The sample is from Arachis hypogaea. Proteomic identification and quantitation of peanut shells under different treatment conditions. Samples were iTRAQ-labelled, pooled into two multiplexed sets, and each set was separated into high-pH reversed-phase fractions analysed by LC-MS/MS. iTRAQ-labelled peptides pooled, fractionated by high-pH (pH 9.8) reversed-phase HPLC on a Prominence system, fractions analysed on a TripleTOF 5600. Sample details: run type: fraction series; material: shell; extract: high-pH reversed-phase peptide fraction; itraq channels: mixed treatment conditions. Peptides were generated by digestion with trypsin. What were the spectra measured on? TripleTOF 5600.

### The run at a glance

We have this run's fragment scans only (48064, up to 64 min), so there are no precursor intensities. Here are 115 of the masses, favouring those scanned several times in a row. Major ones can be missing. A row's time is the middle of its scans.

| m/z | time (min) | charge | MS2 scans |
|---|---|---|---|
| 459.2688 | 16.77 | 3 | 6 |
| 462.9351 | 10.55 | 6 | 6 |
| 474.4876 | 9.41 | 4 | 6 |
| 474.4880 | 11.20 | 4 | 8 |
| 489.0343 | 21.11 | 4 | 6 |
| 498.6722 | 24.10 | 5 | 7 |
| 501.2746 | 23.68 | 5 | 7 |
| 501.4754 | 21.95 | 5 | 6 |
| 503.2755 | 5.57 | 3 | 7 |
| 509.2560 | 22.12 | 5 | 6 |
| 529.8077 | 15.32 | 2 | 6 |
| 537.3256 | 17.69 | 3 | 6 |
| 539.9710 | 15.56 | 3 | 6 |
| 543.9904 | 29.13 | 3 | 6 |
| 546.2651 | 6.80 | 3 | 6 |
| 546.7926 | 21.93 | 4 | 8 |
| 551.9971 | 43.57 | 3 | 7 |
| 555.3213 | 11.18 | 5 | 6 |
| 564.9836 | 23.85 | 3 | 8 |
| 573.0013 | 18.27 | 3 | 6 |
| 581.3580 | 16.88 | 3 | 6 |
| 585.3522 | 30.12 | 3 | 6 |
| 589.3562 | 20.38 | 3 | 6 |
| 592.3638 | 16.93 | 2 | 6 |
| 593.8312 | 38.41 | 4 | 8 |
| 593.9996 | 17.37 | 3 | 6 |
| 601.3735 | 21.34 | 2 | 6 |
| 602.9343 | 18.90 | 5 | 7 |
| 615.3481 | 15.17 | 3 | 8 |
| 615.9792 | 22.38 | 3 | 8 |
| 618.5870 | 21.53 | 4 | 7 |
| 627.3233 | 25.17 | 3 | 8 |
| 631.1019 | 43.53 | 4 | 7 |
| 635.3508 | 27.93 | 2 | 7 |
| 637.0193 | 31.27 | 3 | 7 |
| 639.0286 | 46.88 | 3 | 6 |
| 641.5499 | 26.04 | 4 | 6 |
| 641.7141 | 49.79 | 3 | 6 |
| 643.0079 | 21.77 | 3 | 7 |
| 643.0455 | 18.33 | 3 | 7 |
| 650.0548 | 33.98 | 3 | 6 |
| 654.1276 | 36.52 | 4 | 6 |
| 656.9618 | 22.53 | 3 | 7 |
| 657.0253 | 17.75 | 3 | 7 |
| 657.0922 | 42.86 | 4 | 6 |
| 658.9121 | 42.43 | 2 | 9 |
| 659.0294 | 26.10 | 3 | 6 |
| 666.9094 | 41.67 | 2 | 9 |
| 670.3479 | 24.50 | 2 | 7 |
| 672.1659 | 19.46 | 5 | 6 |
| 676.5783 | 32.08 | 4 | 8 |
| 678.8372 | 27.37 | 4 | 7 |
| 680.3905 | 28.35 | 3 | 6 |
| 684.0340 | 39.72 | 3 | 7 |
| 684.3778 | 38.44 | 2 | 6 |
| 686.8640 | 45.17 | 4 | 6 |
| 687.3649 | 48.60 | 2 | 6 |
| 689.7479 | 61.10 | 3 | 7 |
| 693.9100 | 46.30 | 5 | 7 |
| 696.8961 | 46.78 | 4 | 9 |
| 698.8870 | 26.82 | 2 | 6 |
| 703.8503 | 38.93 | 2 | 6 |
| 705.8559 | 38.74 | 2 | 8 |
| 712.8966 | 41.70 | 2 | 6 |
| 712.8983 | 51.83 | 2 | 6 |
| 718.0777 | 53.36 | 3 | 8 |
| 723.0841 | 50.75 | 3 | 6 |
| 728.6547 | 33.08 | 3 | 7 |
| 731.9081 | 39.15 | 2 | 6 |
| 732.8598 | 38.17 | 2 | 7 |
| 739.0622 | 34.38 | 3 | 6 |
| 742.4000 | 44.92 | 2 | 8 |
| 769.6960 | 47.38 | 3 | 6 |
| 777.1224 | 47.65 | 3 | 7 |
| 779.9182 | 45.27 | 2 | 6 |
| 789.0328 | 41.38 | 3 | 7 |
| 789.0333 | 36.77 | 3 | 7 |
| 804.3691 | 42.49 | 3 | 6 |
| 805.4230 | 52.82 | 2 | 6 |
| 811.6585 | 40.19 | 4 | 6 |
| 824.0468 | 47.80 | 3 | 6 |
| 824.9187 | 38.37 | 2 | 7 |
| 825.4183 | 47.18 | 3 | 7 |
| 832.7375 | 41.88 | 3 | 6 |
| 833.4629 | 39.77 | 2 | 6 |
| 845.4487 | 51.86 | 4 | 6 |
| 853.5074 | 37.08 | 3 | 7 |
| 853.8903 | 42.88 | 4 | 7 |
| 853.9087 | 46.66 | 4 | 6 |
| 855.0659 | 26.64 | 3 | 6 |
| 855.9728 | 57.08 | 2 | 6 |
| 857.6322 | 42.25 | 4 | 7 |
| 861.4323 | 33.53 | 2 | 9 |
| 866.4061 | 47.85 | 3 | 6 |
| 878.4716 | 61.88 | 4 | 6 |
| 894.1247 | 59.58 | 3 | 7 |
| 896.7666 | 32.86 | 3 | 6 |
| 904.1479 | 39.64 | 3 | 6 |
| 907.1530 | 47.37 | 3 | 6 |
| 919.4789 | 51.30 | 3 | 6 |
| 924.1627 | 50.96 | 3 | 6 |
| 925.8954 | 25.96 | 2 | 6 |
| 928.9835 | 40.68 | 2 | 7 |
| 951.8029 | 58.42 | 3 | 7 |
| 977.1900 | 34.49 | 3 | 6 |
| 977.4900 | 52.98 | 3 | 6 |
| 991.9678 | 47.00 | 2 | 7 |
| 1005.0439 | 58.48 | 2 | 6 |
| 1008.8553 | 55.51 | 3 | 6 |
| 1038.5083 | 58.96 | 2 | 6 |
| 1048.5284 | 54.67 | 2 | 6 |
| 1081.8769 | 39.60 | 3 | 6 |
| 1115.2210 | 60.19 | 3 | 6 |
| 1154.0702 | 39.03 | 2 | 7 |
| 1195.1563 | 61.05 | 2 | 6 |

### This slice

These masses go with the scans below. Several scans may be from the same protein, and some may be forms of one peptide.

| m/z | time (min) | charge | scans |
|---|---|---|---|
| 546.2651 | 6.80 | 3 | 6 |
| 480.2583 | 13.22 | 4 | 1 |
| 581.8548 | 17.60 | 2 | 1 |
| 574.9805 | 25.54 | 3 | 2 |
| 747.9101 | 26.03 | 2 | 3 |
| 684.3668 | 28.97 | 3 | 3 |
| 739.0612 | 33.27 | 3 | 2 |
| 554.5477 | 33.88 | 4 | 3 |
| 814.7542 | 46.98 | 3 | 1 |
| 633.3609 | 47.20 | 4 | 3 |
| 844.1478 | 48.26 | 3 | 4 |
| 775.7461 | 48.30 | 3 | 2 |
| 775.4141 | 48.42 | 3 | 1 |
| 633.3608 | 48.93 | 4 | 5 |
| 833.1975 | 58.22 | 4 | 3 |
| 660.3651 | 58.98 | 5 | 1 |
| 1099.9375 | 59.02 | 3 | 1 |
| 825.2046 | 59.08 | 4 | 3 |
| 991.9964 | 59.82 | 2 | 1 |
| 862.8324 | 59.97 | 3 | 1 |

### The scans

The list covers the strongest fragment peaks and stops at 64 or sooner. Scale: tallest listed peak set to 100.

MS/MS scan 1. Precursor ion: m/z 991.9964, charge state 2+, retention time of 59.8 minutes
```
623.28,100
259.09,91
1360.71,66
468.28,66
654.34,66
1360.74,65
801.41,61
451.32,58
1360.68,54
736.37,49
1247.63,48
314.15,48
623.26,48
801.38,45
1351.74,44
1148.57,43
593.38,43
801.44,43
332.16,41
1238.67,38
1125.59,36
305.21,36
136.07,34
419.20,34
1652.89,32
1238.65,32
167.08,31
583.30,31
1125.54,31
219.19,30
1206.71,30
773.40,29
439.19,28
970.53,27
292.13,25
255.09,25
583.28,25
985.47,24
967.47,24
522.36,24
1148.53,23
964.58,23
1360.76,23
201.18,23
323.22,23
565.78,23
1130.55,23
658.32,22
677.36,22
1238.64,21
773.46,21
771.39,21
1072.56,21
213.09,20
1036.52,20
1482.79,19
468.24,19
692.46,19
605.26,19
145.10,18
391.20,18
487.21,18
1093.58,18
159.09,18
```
Sequences that fit:
* (+304.21)-YDAFPSYVLPSFSW, 99%
Protein: Uncharacterized protein (Ahy_A03g011433, A0A445DQQ5)
Peak assignments: 136.07 immonium Y; 292.13 y2; 332.16 int FPS; 439.19 y3; 468.28 b1; 583.30 b2; 605.26 y5-18; 623.28 y5; 654.34 b3; 736.37 y6; 801.41 b4; 967.47 b6-18; 985.47 b6; 1130.55 b7-18; 1148.57 b7; 1247.63 b8; 1360.71 b9

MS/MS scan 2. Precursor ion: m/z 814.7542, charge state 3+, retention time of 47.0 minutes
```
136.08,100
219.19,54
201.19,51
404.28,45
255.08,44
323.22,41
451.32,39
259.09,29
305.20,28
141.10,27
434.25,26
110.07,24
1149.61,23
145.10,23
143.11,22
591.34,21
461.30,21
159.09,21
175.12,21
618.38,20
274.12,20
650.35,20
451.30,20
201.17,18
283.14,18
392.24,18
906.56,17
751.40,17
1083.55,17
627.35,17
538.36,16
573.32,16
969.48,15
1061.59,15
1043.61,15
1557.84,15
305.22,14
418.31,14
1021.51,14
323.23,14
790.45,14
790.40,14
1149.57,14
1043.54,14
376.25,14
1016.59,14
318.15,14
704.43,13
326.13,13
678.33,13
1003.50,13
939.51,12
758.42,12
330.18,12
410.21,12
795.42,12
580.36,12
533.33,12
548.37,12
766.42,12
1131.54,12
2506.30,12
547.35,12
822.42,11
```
Sequences that fit:
* (+304.21)-AQSIDDSYTAFLEDMK(+304.21), 90%
Protein: Wbp11/ELF5/Saf1 N-terminal domain-containing protein (Ahy_A01g000008, A0A445EJF9)
Peak assignments: 136.08 immonium Y; 376.25 b1; 451.32 y1; 591.34 b3; 704.43 b4; 939.51 y5; 1003.50 b7-18; 1021.51 b7

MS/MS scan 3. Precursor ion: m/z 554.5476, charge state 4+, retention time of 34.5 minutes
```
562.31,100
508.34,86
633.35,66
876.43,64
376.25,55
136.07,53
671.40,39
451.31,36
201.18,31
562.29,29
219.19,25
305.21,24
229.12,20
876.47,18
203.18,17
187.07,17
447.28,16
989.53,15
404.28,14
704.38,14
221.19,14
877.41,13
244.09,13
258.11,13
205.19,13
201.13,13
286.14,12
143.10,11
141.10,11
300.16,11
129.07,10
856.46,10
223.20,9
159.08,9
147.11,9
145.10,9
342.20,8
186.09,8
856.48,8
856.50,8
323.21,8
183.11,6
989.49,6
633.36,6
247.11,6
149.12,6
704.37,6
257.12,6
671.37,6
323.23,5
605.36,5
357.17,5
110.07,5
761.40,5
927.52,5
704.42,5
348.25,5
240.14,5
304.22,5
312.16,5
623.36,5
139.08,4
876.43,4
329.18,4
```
Sequences that fit:
* (+304.21)-AADAAGDLLDAAGQYGK(+304.21), 99%
Protein: Nodulin-related protein 1 (Ahy_B03g062506, A0A444ZUV7)
Peak assignments: 129.07 int AG; 136.07 immonium Y; 159.08 int AD-28; 186.09 int GQ; 187.07 int AD; 229.12 int DL; 244.09 int AGD; 257.12 int AGQ; 342.20 int DLL; 348.25 a1; 357.17 int AGDL; 376.25 b1; 447.28 b2; 451.31 y1; 508.34 y2; 562.31 b3; 633.35 b4; 671.40 y3; 704.38 b5; 761.40 b6; 856.48 y5; 876.43 b7; 927.52 y6; 989.53 b8

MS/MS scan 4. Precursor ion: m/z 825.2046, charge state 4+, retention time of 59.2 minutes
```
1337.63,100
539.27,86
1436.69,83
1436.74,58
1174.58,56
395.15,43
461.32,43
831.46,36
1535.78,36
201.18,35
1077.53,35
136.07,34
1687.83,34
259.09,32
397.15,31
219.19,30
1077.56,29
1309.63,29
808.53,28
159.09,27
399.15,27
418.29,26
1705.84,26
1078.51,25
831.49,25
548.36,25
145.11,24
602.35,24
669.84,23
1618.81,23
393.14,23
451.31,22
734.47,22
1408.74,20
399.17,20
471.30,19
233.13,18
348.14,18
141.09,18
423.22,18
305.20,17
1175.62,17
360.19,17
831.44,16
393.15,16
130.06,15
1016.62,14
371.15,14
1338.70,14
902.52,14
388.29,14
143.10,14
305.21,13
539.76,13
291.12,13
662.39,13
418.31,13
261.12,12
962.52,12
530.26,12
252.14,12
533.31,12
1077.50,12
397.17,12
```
Sequences that fit:
* (+304.21)-RPASN(+0.98)MDPYVVTSLIADTTILWK(+304.21)P, 85%
Protein: a variant or close relative of Glutamine synthetase (Ahy_A05g022752, A0A445D1F4)
Peak assignments: 136.07 immonium Y; 159.09 immonium W; 360.19 int PYV; 371.15 int PASN(+0.98); 461.32 b1; 530.26 b7-18^2; 539.27 b7^2; 831.46 b5; 831.49 y12^2; 962.52 b6; 1077.53 b7; 1174.58 b8; 1337.63 b9; 1436.69 b10; 1535.78 b11; 1618.81 b12-18; 1705.84 b13-18

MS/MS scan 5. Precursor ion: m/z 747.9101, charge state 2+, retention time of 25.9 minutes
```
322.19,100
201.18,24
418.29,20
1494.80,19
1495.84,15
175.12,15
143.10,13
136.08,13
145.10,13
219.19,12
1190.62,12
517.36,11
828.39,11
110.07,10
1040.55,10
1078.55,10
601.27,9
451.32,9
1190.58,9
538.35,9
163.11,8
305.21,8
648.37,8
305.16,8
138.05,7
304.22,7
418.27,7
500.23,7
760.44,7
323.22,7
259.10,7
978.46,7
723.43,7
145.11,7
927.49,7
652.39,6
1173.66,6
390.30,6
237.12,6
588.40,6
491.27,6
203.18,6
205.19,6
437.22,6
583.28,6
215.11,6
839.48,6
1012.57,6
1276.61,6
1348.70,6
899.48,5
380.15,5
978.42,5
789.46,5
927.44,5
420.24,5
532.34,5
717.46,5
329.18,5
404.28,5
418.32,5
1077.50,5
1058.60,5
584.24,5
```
Sequences that fit:
* (+304.21)-LVAEAAQAN(+0.98)FR, 98%
Protein: Nodulin-related protein 1 (Ahy_B03g062506, A0A444ZUV7)
Peak assignments: 175.12 y1; 305.16 y2-17; 322.19 y2; 390.30 a1; 418.29 b1; 517.36 b2; 588.40 b3; 978.46 y9; 1058.60 b8; 1173.66 b9

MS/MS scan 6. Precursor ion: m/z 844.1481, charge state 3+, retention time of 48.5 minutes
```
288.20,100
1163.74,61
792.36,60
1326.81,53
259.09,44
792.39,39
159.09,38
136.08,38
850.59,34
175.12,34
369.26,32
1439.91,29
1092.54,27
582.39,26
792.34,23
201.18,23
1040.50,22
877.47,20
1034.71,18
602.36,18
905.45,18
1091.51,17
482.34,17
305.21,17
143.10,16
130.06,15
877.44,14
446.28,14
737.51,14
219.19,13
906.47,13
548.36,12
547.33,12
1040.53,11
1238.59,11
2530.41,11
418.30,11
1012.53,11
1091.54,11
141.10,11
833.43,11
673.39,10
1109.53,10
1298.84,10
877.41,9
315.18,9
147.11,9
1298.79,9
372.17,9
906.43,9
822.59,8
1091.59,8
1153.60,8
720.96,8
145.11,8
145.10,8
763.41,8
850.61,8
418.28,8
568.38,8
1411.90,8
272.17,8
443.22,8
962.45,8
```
Sequences that fit:
* (+304.21)-K(+304.21)IIAEYIWIGGSGMDIR, 99%
Protein: Glutamine synthetase (Ahy_A05g022752, A0A445D1F4)
Peak assignments: 136.08 immonium Y; 159.09 immonium W; 175.12 y1; 288.20 y2; 305.21 tag ion; 369.26 b1^2; 482.34 b3^2; 582.39 b5^2; 737.51 b1; 792.36 y8; 822.59 a2; 850.59 b2; 905.45 y9; 1034.71 b4; 1091.54 y10; 1163.74 b5; 1326.81 b6; 1411.90 a7; 1439.91 b7; 2530.41 parent
Likely co-fragmented peptide: (+304.21)-IESEGGYIETWNPNNQEFEC(+57.02)AGVALSR (4+), giving 547.33 b2; 602.36 y6; 673.39 y7; 763.41 b4; 833.43 y8; 1109.53 y10; 1153.60 b8

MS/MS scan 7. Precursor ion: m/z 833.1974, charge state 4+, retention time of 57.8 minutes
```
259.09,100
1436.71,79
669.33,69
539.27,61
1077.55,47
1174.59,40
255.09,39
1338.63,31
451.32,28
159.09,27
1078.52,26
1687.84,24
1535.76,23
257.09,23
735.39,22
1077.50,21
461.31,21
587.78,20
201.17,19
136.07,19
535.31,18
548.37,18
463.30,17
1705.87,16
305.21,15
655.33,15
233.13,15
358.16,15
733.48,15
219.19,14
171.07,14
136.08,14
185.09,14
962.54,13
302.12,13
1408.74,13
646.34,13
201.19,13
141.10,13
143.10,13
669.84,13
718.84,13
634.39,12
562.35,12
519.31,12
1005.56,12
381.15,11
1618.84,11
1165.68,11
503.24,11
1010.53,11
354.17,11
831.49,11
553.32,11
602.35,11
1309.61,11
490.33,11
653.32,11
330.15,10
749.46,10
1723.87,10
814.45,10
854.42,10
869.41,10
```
Sequences that fit:
* (+304.21)-RPASN(+0.98)MDPYVVTSMIAETTILWK(+304.21)P, 80%
Protein: Glutamine synthetase (Ahy_A05g022752, A0A445D1F4), if the peptide is right
Peak assignments: 159.09 immonium W; 305.21 tag ion; 461.31 b1; 539.27 b7^2; 548.37 y2; 669.33 b9^2; 814.45 b5-17; 1077.55 b7; 1174.59 b8; 1436.71 b10; 1535.76 b11; 1618.84 b12-18; 1705.87 b13-18; 1723.87 b13

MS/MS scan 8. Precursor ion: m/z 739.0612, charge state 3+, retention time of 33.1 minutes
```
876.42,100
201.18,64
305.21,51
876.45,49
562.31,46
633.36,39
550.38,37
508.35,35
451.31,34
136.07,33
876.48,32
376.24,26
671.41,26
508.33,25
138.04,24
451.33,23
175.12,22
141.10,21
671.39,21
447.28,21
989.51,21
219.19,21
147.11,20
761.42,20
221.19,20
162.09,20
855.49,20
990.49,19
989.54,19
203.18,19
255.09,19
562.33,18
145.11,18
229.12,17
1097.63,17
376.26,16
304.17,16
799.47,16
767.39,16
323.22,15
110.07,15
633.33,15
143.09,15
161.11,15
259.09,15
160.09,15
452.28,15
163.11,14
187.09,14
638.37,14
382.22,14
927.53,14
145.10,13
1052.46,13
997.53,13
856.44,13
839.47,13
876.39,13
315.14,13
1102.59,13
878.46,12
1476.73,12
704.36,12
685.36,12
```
Same neutral mass as scan 3, in a different charge state. The peaks in common include that scan's b3, b4, b6, b7, b8, y2, y3 and y6.
Sequences that fit:
* (+304.21)-AADAAGDLLDAAGQYGK(+304.21), 99%
Protein: Nodulin-related protein 1 (Ahy_B03g062506, A0A444ZUV7)
Peak assignments: 136.07 immonium Y; 376.26 b1; 451.33 y1; 508.35 y2; 562.31 b3; 633.36 b4; 671.41 y3; 761.42 b6; 799.47 y4; 839.47 y5-17; 876.42 b7; 876.45 y15-17^2; 927.53 y6; 989.51 b8

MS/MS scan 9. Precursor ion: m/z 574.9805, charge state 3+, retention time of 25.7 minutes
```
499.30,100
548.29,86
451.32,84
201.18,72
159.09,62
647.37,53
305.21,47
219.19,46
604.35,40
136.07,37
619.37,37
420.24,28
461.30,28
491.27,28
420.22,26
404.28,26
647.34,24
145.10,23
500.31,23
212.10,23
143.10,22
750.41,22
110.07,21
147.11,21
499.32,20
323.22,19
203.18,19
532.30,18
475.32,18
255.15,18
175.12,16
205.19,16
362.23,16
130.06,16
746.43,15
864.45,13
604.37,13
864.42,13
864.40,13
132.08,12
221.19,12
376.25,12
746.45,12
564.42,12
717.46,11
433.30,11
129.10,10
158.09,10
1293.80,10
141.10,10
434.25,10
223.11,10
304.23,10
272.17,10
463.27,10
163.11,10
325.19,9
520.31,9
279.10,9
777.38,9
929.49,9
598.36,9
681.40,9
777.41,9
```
Sequences that fit:
* (+304.21)-DAGVVLSYDPNLR, 99%
Protein: fructokinase (Ahy_A07g032155, A0A445C634)
Peak assignments: 136.07 immonium Y; 158.09 y1-17; 175.12 y1; 325.19 int PNL; 420.24 b1; 491.27 b2; 499.30 y4; 520.31 a3; 548.29 b3; 619.37 a4; 647.37 b4; 746.43 b5; 777.38 y6; 864.42 y7

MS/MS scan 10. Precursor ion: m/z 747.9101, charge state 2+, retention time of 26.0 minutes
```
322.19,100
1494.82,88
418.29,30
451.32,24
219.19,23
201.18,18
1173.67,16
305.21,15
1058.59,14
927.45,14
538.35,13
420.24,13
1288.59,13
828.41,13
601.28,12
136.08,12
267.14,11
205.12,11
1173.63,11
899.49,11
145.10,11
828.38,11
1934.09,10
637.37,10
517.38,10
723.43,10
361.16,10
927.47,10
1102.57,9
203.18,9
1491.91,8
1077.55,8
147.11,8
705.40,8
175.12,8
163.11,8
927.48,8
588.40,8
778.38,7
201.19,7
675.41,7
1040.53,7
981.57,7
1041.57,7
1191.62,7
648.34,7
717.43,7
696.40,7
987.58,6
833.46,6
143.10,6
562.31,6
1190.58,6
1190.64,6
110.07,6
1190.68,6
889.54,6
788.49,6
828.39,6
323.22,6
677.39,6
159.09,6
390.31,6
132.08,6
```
Same precursor as scan 5 and at about the same time. The peaks in common include scan 5's b1, b3, b9, y1 and y2.
Sequences that fit:
* (+304.21)-LVAEAAQAN(+0.98)FR, 99%
Protein: Nodulin-related protein 1 (Ahy_B03g062506, A0A444ZUV7)
Peak assignments: 175.12 y1; 322.19 y2; 418.29 b1; 588.40 b3; 778.38 y7; 788.49 b5; 987.58 b7; 1077.55 y10; 1173.63 b9; 1494.82 parent

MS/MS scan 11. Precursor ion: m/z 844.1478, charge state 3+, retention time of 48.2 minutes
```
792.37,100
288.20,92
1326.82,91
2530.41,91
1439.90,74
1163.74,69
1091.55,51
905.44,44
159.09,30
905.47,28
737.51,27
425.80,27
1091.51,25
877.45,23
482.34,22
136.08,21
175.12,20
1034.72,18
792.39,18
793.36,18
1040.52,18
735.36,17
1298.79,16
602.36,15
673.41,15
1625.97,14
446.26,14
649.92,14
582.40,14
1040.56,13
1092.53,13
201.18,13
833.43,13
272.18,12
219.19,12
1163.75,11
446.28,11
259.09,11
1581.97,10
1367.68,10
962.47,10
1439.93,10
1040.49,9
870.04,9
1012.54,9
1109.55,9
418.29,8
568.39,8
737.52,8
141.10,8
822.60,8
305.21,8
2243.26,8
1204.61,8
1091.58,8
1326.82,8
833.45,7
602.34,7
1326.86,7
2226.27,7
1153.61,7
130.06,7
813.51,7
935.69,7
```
Same precursor as scan 6 and at about the same time. Shared peaks include scan 6's b5, b6, b7, y1, y2, y8, y9 and y10.
Sequences that fit:
* (+304.21)-K(+304.21)IIAEYIWIGGSGMDIR, 99%
Protein: Glutamine synthetase (Ahy_A05g022752, A0A445D1F4)
Peak assignments: 136.08 immonium Y; 159.09 immonium W; 175.12 y1; 288.20 y2; 425.80 b2^2; 482.34 b3^2; 735.36 y7; 737.51 b1; 792.37 y8; 813.51 b8^2; 822.60 a2; 870.04 b9^2; 905.44 y9; 935.69 a3; 1034.72 b4; 1091.55 y10; 1163.75 b5; 1204.61 y11; 1326.82 b6; 1367.68 y12; 1439.90 b7; 1625.97 b8; 2243.26 b15
Likely co-fragmented peptide: (+304.21)-IESEGGYIETWNPNNQEFEC(+57.02)AGVALSR (4+), giving 602.36 y6; 833.43 y8; 877.45 b6; 962.47 y9; 1040.52 b7

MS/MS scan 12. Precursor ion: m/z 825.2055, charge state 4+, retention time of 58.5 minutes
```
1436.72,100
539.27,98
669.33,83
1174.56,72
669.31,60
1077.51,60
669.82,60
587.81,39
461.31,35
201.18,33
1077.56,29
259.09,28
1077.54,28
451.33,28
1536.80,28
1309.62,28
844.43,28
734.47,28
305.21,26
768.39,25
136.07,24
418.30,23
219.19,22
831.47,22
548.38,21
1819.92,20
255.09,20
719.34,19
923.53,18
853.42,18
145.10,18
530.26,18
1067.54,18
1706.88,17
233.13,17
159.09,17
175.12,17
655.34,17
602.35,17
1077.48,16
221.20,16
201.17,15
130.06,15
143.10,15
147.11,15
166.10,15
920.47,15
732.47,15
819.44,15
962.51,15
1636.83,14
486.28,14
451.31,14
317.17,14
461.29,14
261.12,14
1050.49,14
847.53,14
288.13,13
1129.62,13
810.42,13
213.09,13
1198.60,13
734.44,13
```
The same precursor as scan 4. Recurring here: scan 4's b1, b5, b6, b7, b7^2, b8 and b10.
Sequences that fit:
* (+304.21)-RPASN(+0.98)MDPYVVTSLIADTTILWK(+304.21)P, 95%
Protein: a variant or close relative of Glutamine synthetase (Ahy_A05g022752, A0A445D1F4)
Peak assignments: 136.07 immonium Y; 159.09 immonium W; 305.21 tag ion; 461.31 b1; 530.26 b7-18^2; 539.27 b7^2; 548.38 y2; 669.33 b9^2; 732.47 int LWK(+304.21); 734.44 y3; 768.39 b11^2; 810.42 b12-17^2; 831.47 b5; 847.53 y4; 853.42 b13-18^2; 962.51 b6; 1077.54 b7; 1174.56 b8; 1436.72 b10; 1636.83 b12; 1819.92 b14-17

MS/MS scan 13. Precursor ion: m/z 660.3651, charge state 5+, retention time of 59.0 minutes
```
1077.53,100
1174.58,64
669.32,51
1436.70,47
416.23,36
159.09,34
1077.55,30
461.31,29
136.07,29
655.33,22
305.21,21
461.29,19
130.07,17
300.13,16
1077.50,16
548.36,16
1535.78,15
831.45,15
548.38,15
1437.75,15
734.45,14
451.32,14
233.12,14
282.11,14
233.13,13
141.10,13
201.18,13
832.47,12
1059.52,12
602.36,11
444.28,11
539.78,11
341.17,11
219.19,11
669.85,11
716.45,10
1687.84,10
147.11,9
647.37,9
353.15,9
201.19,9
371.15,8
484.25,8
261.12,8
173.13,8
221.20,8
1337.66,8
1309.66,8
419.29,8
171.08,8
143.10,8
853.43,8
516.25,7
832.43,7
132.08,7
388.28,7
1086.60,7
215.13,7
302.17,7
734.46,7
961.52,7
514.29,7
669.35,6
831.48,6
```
Same neutral mass as scan 4, in a different charge state and at about the same time. The peaks in common include that scan's b1, b5, b7, b8, b9, b10, b11 and y12^2.
Sequences that fit:
* (+304.21)-RPASN(+0.98)MDPYVVTSLIADTTILWK(+304.21)P, 85%
Protein: a variant or close relative of Glutamine synthetase (Ahy_A05g022752, A0A445D1F4)
Peak assignments: 136.07 immonium Y; 159.09 immonium W; 261.12 int PY; 302.17 int TSL; 416.23 b5^2; 461.31 b1; 548.38 y2; 669.32 b9^2; 716.45 b4; 734.45 y3; 831.45 b5; 831.48 y12^2; 853.43 b13-18^2; 1059.52 b7-18; 1077.53 b7; 1174.58 b8; 1337.66 b9; 1436.70 b10; 1535.78 b11

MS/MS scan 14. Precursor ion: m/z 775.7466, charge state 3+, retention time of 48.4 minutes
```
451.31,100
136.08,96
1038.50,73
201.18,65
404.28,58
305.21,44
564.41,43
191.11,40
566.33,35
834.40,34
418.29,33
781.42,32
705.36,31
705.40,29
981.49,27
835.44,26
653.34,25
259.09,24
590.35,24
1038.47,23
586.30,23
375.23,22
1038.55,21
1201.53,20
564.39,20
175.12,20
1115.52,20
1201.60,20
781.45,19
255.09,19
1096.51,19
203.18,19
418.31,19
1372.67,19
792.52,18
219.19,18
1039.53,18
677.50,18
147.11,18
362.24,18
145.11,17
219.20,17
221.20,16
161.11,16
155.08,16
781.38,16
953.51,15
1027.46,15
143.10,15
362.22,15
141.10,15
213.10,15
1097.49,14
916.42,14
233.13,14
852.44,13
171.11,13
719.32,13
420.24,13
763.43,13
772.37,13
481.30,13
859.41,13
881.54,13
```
Sequences that fit:
* (+304.21)-VGEDEFGYM(+15.99)LADILK(+304.21) picked at isotope +1, 99%
Protein: fructokinase (Ahy_A07g032155, A0A445C634)
Peak assignments: 136.08 immonium Y; 404.28 b1; 451.31 y1; 564.41 y2; 590.35 b3; 705.36 b4; 792.52 y4; 834.40 b5; 981.49 b6; 1038.50 b7

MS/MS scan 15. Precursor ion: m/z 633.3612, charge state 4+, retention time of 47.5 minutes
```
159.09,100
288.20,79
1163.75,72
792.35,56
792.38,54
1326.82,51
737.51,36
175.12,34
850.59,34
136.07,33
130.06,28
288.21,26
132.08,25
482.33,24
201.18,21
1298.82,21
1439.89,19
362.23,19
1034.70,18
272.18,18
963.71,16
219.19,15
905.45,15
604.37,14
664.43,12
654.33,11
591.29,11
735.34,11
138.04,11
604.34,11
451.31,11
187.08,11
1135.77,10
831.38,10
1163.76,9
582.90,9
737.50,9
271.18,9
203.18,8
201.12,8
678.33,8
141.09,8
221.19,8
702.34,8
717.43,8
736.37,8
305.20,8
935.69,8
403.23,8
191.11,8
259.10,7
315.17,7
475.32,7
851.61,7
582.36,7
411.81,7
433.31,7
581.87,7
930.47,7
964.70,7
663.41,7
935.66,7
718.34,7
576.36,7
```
Same neutral mass as scan 11, at another charge. Shared peaks include that scan's b5, b6, b7, y1, y2, y7, y8 and y9.
Sequences that fit:
* (+304.21)-K(+304.21)IIAEYIWIGGSGMDIR, 99%
Protein: Glutamine synthetase (Ahy_A05g022752, A0A445D1F4)
Peak assignments: 136.07 immonium Y; 159.09 immonium W; 175.12 y1; 271.18 y2-17; 288.20 y2; 403.23 y3; 482.33 b3^2; 591.29 y5; 678.33 y6; 735.34 y7; 737.51 b1; 792.38 y8; 850.59 b2; 905.45 y9; 935.69 a3; 1034.70 b4; 1135.77 a5; 1163.76 b5; 1298.82 a6; 1326.82 b6; 1439.89 b7

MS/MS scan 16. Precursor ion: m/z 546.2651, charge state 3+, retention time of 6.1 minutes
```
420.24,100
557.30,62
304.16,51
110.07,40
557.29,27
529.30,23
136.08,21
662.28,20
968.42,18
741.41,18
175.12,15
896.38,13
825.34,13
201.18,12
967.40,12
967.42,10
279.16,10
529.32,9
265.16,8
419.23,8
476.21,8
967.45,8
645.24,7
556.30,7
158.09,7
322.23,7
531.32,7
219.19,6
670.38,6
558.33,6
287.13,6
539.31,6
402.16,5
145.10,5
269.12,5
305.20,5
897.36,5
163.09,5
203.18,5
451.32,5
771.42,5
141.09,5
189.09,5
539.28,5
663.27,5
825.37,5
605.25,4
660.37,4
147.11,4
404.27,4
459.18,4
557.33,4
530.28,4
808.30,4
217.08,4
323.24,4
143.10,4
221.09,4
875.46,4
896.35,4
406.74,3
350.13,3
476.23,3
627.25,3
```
Sequences that fit:
* (+304.21)-DHIAAYGEGN(+0.98)ER, 99%
Protein: Glutamine synthetase (Ahy_A05g022752, A0A445D1F4)
Peak assignments: 110.07 immonium H; 136.08 immonium Y; 158.09 y1-17; 175.12 y1; 221.09 int YG; 287.13 y2-17; 304.16 y2; 402.16 y3-17; 406.74 b5^2; 420.24 b1; 459.18 y4-17; 476.21 y4; 529.30 a2; 539.28 b2-18; 557.30 b2; 605.25 y5; 645.24 y6-17; 662.28 y6; 670.38 b3; 741.41 b4; 808.30 y7-17; 825.34 y7; 896.38 y8; 967.42 y9

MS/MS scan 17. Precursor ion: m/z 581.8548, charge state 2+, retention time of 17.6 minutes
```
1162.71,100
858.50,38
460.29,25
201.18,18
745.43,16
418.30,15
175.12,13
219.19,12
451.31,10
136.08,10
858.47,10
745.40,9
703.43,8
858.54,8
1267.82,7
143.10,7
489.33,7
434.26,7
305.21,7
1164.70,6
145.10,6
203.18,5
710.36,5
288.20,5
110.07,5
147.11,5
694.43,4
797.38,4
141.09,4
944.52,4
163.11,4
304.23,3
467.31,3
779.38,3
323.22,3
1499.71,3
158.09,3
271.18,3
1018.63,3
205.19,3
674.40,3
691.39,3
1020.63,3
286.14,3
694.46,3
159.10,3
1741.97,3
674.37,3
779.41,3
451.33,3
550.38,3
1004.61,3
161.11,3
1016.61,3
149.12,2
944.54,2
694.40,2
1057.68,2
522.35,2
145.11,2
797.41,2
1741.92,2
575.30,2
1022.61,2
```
Sequences that fit:
* (+304.21)-LAVDATLR, 99%
Protein: Mg-protoporphyrin IX chelatase (Ahy_B05g078844, A0A444Z872)
Peak assignments: 158.09 y1-17; 175.12 y1; 271.18 y2-17; 288.20 y2; 305.21 tag ion; 418.30 b1; 460.29 y4; 489.33 b2; 674.37 y6; 703.43 b4; 1162.71 parent

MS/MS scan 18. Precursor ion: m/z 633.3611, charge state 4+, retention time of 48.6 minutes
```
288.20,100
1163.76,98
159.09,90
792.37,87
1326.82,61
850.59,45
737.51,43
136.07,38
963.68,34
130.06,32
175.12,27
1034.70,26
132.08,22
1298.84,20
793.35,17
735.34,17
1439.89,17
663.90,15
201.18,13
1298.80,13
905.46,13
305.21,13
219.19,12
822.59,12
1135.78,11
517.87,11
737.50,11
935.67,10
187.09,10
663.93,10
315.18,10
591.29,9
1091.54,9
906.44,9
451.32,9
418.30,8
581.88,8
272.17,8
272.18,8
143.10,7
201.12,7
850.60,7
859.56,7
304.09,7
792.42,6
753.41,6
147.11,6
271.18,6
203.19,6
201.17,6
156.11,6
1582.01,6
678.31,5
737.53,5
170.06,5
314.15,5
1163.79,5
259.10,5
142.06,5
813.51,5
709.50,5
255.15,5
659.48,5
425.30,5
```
Same precursor as scan 15. The peaks in common include scan 15's b6, b7, y1, y2, y5, y7, y8 and y9.
Sequences that fit:
* (+304.21)-K(+304.21)IIAEYIWIGGSGMDIR, 99%
Protein: Glutamine synthetase (Ahy_A05g022752, A0A445D1F4)
Peak assignments: 136.07 immonium Y; 159.09 immonium W; 175.12 y1; 271.18 y2-17; 288.20 y2; 304.09 int GMD; 305.21 tag ion; 591.29 y5; 678.31 y6; 735.34 y7; 737.51 b1; 792.37 y8; 813.51 b8^2; 822.59 a2; 850.60 b2; 905.46 y9; 935.67 a3; 963.68 b3; 1091.54 y10; 1163.76 b5; 1326.82 b6; 1439.89 b7

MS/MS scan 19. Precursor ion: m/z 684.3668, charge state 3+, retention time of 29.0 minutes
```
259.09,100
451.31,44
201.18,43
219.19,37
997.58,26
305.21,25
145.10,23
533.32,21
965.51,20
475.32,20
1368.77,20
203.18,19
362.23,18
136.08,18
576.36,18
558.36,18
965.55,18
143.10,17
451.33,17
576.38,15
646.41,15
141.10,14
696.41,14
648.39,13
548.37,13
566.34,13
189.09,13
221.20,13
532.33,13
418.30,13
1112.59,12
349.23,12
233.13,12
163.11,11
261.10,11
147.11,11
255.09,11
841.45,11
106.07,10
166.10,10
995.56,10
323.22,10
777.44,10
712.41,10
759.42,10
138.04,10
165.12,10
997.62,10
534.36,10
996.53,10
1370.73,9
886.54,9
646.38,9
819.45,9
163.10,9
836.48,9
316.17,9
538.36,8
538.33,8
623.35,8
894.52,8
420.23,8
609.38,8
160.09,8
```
Sequences that fit:
* (+304.21)-IGGLM(+15.99)MYGVPNM(+15.99)K(+304.21), 35%
* (+304.21)-IGGLMM(+15.99)YGVPNM(+15.99)K(+304.21), 20%
The fragments leave the site open.
Protein: glutamate synthase (NADH) (Ahy_A07g034061, A0A445CAS1), if the peptide is right
Peak assignments (best match): 136.08 immonium Y; 418.30 b1; 451.33 y1; 475.32 b2; 532.33 b3; 534.36 y2-64; 712.41 y3; 965.55 y6

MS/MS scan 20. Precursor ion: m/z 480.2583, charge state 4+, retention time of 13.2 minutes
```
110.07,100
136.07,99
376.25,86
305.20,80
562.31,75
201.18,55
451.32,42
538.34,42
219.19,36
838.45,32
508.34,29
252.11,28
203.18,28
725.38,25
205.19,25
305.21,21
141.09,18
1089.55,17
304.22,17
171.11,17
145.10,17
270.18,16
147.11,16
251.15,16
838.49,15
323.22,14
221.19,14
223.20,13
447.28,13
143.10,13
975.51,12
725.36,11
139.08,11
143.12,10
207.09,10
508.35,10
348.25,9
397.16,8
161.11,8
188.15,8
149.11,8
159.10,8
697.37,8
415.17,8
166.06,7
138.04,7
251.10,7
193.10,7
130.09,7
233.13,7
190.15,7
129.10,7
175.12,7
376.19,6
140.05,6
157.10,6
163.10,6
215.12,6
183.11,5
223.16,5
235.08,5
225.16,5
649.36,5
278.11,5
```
Sequences that fit:
* (+304.21)-AADYLHNYQSK(+304.21), 99%
Protein: Nodulin-related protein 1 (Ahy_B03g062506, A0A444ZUV7)
Peak assignments: 110.07 immonium H; 136.07 immonium Y; 223.16 int LH-28; 251.15 int LH; 252.11 int HN; 278.11 int NY; 305.21 tag ion; 348.25 a1; 376.25 b1; 415.17 int HNY; 447.28 b2; 451.32 y1; 538.34 y2; 562.31 b3; 649.36 y3-17; 697.37 a4; 725.36 b10-18^2; 725.38 b4; 838.45 b5; 975.51 b6; 1089.55 b7

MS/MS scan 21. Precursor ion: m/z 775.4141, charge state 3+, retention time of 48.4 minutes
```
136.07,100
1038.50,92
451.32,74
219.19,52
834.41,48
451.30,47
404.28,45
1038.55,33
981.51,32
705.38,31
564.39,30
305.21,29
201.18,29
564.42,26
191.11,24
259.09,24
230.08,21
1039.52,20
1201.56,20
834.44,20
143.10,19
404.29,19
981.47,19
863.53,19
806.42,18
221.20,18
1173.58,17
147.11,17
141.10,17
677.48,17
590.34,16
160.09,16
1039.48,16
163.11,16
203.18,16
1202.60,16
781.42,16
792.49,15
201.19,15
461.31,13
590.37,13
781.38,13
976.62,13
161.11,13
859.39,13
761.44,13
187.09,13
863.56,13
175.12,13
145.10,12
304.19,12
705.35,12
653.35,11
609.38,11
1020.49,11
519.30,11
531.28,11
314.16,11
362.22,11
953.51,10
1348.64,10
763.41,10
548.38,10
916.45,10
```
Sequences that fit:
* (+304.21)-VGEDEFGYM(+15.99)LADILK(+304.21), 99%
Protein: fructokinase (Ahy_A07g032155, A0A445C634)
Peak assignments: 136.07 immonium Y; 305.21 tag ion; 404.28 b1; 451.32 y1; 461.31 b2; 590.34 b3; 677.48 y3; 705.38 b4; 806.42 a5; 834.41 b5; 863.56 y5; 976.62 y6; 981.47 b6; 1020.49 b7-18; 1038.50 b7; 1201.56 b8

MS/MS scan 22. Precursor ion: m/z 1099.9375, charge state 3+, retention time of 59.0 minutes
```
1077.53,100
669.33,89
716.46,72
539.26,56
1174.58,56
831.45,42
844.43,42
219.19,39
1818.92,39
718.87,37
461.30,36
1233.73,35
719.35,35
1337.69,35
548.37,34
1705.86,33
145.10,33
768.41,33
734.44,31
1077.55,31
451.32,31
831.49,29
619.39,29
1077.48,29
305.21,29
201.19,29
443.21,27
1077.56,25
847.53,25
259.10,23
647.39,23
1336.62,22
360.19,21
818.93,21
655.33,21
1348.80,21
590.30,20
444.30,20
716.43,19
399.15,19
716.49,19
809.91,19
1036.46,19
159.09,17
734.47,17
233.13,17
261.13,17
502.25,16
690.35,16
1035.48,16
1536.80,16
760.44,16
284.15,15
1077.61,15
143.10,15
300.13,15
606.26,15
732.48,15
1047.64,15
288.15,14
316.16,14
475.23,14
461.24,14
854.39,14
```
The same neutral mass as scan 4, at another charge and at about the same time. Recurring here: scan 4's b5, b7, b7^2, b8 and y12^2.
Sequences that fit:
* (+304.21)-RPASN(+0.98)MDPYVVTSLIADTTILWK(+304.21)P, 98%
Protein: a variant or close relative of Glutamine synthetase (Ahy_A05g022752, A0A445D1F4)
Peak assignments: 305.21 tag ion; 360.19 int PYV; 539.26 b7^2; 548.37 y2; 669.33 b9^2; 716.43 b4; 718.87 b10^2; 734.44 y3; 768.41 b11^2; 809.91 b12-18^2; 818.93 b12^2; 831.45 b5; 831.49 y12^2; 847.53 y4; 1077.53 b7; 1174.58 b8; 1348.80 y9; 1705.86 b13-18; 1818.92 b14-18

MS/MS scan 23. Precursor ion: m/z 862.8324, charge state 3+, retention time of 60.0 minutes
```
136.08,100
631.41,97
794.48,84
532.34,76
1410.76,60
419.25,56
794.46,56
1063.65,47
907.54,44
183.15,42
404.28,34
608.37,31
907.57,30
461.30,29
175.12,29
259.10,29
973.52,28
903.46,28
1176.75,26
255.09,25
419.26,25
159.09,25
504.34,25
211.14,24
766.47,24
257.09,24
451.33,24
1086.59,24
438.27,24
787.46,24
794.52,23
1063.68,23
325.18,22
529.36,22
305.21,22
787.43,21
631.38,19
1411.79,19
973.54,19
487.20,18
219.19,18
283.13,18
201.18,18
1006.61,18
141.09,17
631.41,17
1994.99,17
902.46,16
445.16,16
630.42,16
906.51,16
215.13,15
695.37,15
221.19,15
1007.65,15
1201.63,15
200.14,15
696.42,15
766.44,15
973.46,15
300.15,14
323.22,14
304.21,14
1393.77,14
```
Sequences that fit:
* (+304.21)-NLVYIVGLPLNLADEELLQR, 99%
Protein: CCR4-NOT transcription complex subunit (Ahy_A03g016820, A0A445E4E3)
Peak assignments: 136.08 immonium Y; 175.12 y1; 305.21 tag ion; 419.26 b1; 438.27 int LPLN; 445.16 int ADEE; 504.34 a2; 529.36 y4; 532.34 b2; 631.41 b3; 766.47 a4; 787.43 y6; 794.48 b4; 902.46 y7; 907.54 b5; 1006.61 b6; 1063.65 b7; 1086.59 y9; 1176.75 b8; 1410.76 y12

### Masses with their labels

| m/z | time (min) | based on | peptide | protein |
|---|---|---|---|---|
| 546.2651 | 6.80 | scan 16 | (+304.21)-DHIAAYGEGN(+0.98)ER | Glutamine synthetase (A0A445D1F4) |
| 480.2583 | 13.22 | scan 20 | (+304.21)-AADYLHNYQSK(+304.21) | Nodulin-related protein 1 (A0A444ZUV7) |
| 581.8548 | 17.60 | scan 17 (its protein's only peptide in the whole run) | (+304.21)-LAVDATLR | Mg-protoporphyrin IX chelatase (A0A444Z872) (rests on one peptide) |
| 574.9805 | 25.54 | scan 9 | (+304.21)-DAGVVLSYDPNLR | fructokinase (A0A445C634) |
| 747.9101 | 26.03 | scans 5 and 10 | (+304.21)-LVAEAAQAN(+0.98)FR | Nodulin-related protein 1 (A0A444ZUV7) |
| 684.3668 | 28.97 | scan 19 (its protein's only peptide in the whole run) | (+304.21)-IGGLM(+15.99)MYGVPNM(+15.99)K(+304.21) (only a guess) | glutamate synthase (NADH) (A0A445CAS1), if the peptide is right (rests on one peptide) |
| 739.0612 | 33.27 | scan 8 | (+304.21)-AADAAGDLLDAAGQYGK(+304.21) | Nodulin-related protein 1 (A0A444ZUV7) |
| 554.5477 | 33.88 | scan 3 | (+304.21)-AADAAGDLLDAAGQYGK(+304.21) | Nodulin-related protein 1 (A0A444ZUV7) |
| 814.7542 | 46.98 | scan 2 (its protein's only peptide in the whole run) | (+304.21)-AQSIDDSYTAFLEDMK(+304.21) | Wbp11/ELF5/Saf1 N-terminal domain-containing protein (A0A445EJF9) (rests on one peptide) |
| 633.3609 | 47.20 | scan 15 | (+304.21)-K(+304.21)IIAEYIWIGGSGMDIR | Glutamine synthetase (A0A445D1F4) |
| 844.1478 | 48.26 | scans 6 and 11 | (+304.21)-K(+304.21)IIAEYIWIGGSGMDIR | Glutamine synthetase (A0A445D1F4) |
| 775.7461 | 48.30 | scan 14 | (+304.21)-VGEDEFGYM(+15.99)LADILK(+304.21) picked at isotope +1 | fructokinase (A0A445C634) |
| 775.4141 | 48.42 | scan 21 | (+304.21)-VGEDEFGYM(+15.99)LADILK(+304.21) | fructokinase (A0A445C634) |
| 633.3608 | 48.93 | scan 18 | (+304.21)-K(+304.21)IIAEYIWIGGSGMDIR | Glutamine synthetase (A0A445D1F4) |
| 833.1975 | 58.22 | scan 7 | (+304.21)-RPASN(+0.98)MDPYVVTSMIAETTILWK(+304.21)P (uncertain) | Glutamine synthetase (A0A445D1F4), if the peptide is right |
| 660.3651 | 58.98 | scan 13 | (+304.21)-RPASN(+0.98)MDPYVVTSLIADTTILWK(+304.21)P | a variant or close relative of Glutamine synthetase (A0A445D1F4) |
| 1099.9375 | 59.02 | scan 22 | (+304.21)-RPASN(+0.98)MDPYVVTSLIADTTILWK(+304.21)P | a variant or close relative of Glutamine synthetase (A0A445D1F4) |
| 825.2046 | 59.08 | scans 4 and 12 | (+304.21)-RPASN(+0.98)MDPYVVTSLIADTTILWK(+304.21)P | a variant or close relative of Glutamine synthetase (A0A445D1F4) |
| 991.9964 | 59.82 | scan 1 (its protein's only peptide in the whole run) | (+304.21)-YDAFPSYVLPSFSW | Uncharacterized protein (A0A445DQQ5) (rests on one peptide) |
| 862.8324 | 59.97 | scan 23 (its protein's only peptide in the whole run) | (+304.21)-NLVYIVGLPLNLADEELLQR | CCR4-NOT transcription complex subunit (A0A445E4E3) (rests on one peptide) |

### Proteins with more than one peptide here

- Scans 3, 5, 8, 10 and 20: 3 peptides of Nodulin-related protein 1 (Ahy_B03g062506, A0A444ZUV7). These scans cover residues 24-34, 45-61 and 75-85 of its 125 residues.
- Scans 4, 6, 11, 12, 13, 15, 16, 18 and 22: 3 peptides of Glutamine synthetase (Ahy_A05g022752, A0A445D1F4) or of its close relatives. Scan 7 may belong here too.
- Scans 9, 14 and 21: 2 peptides of fructokinase (Ahy_A07g032155, A0A445C634). These scans cover residues 123-137 and 222-234 of its 388 residues.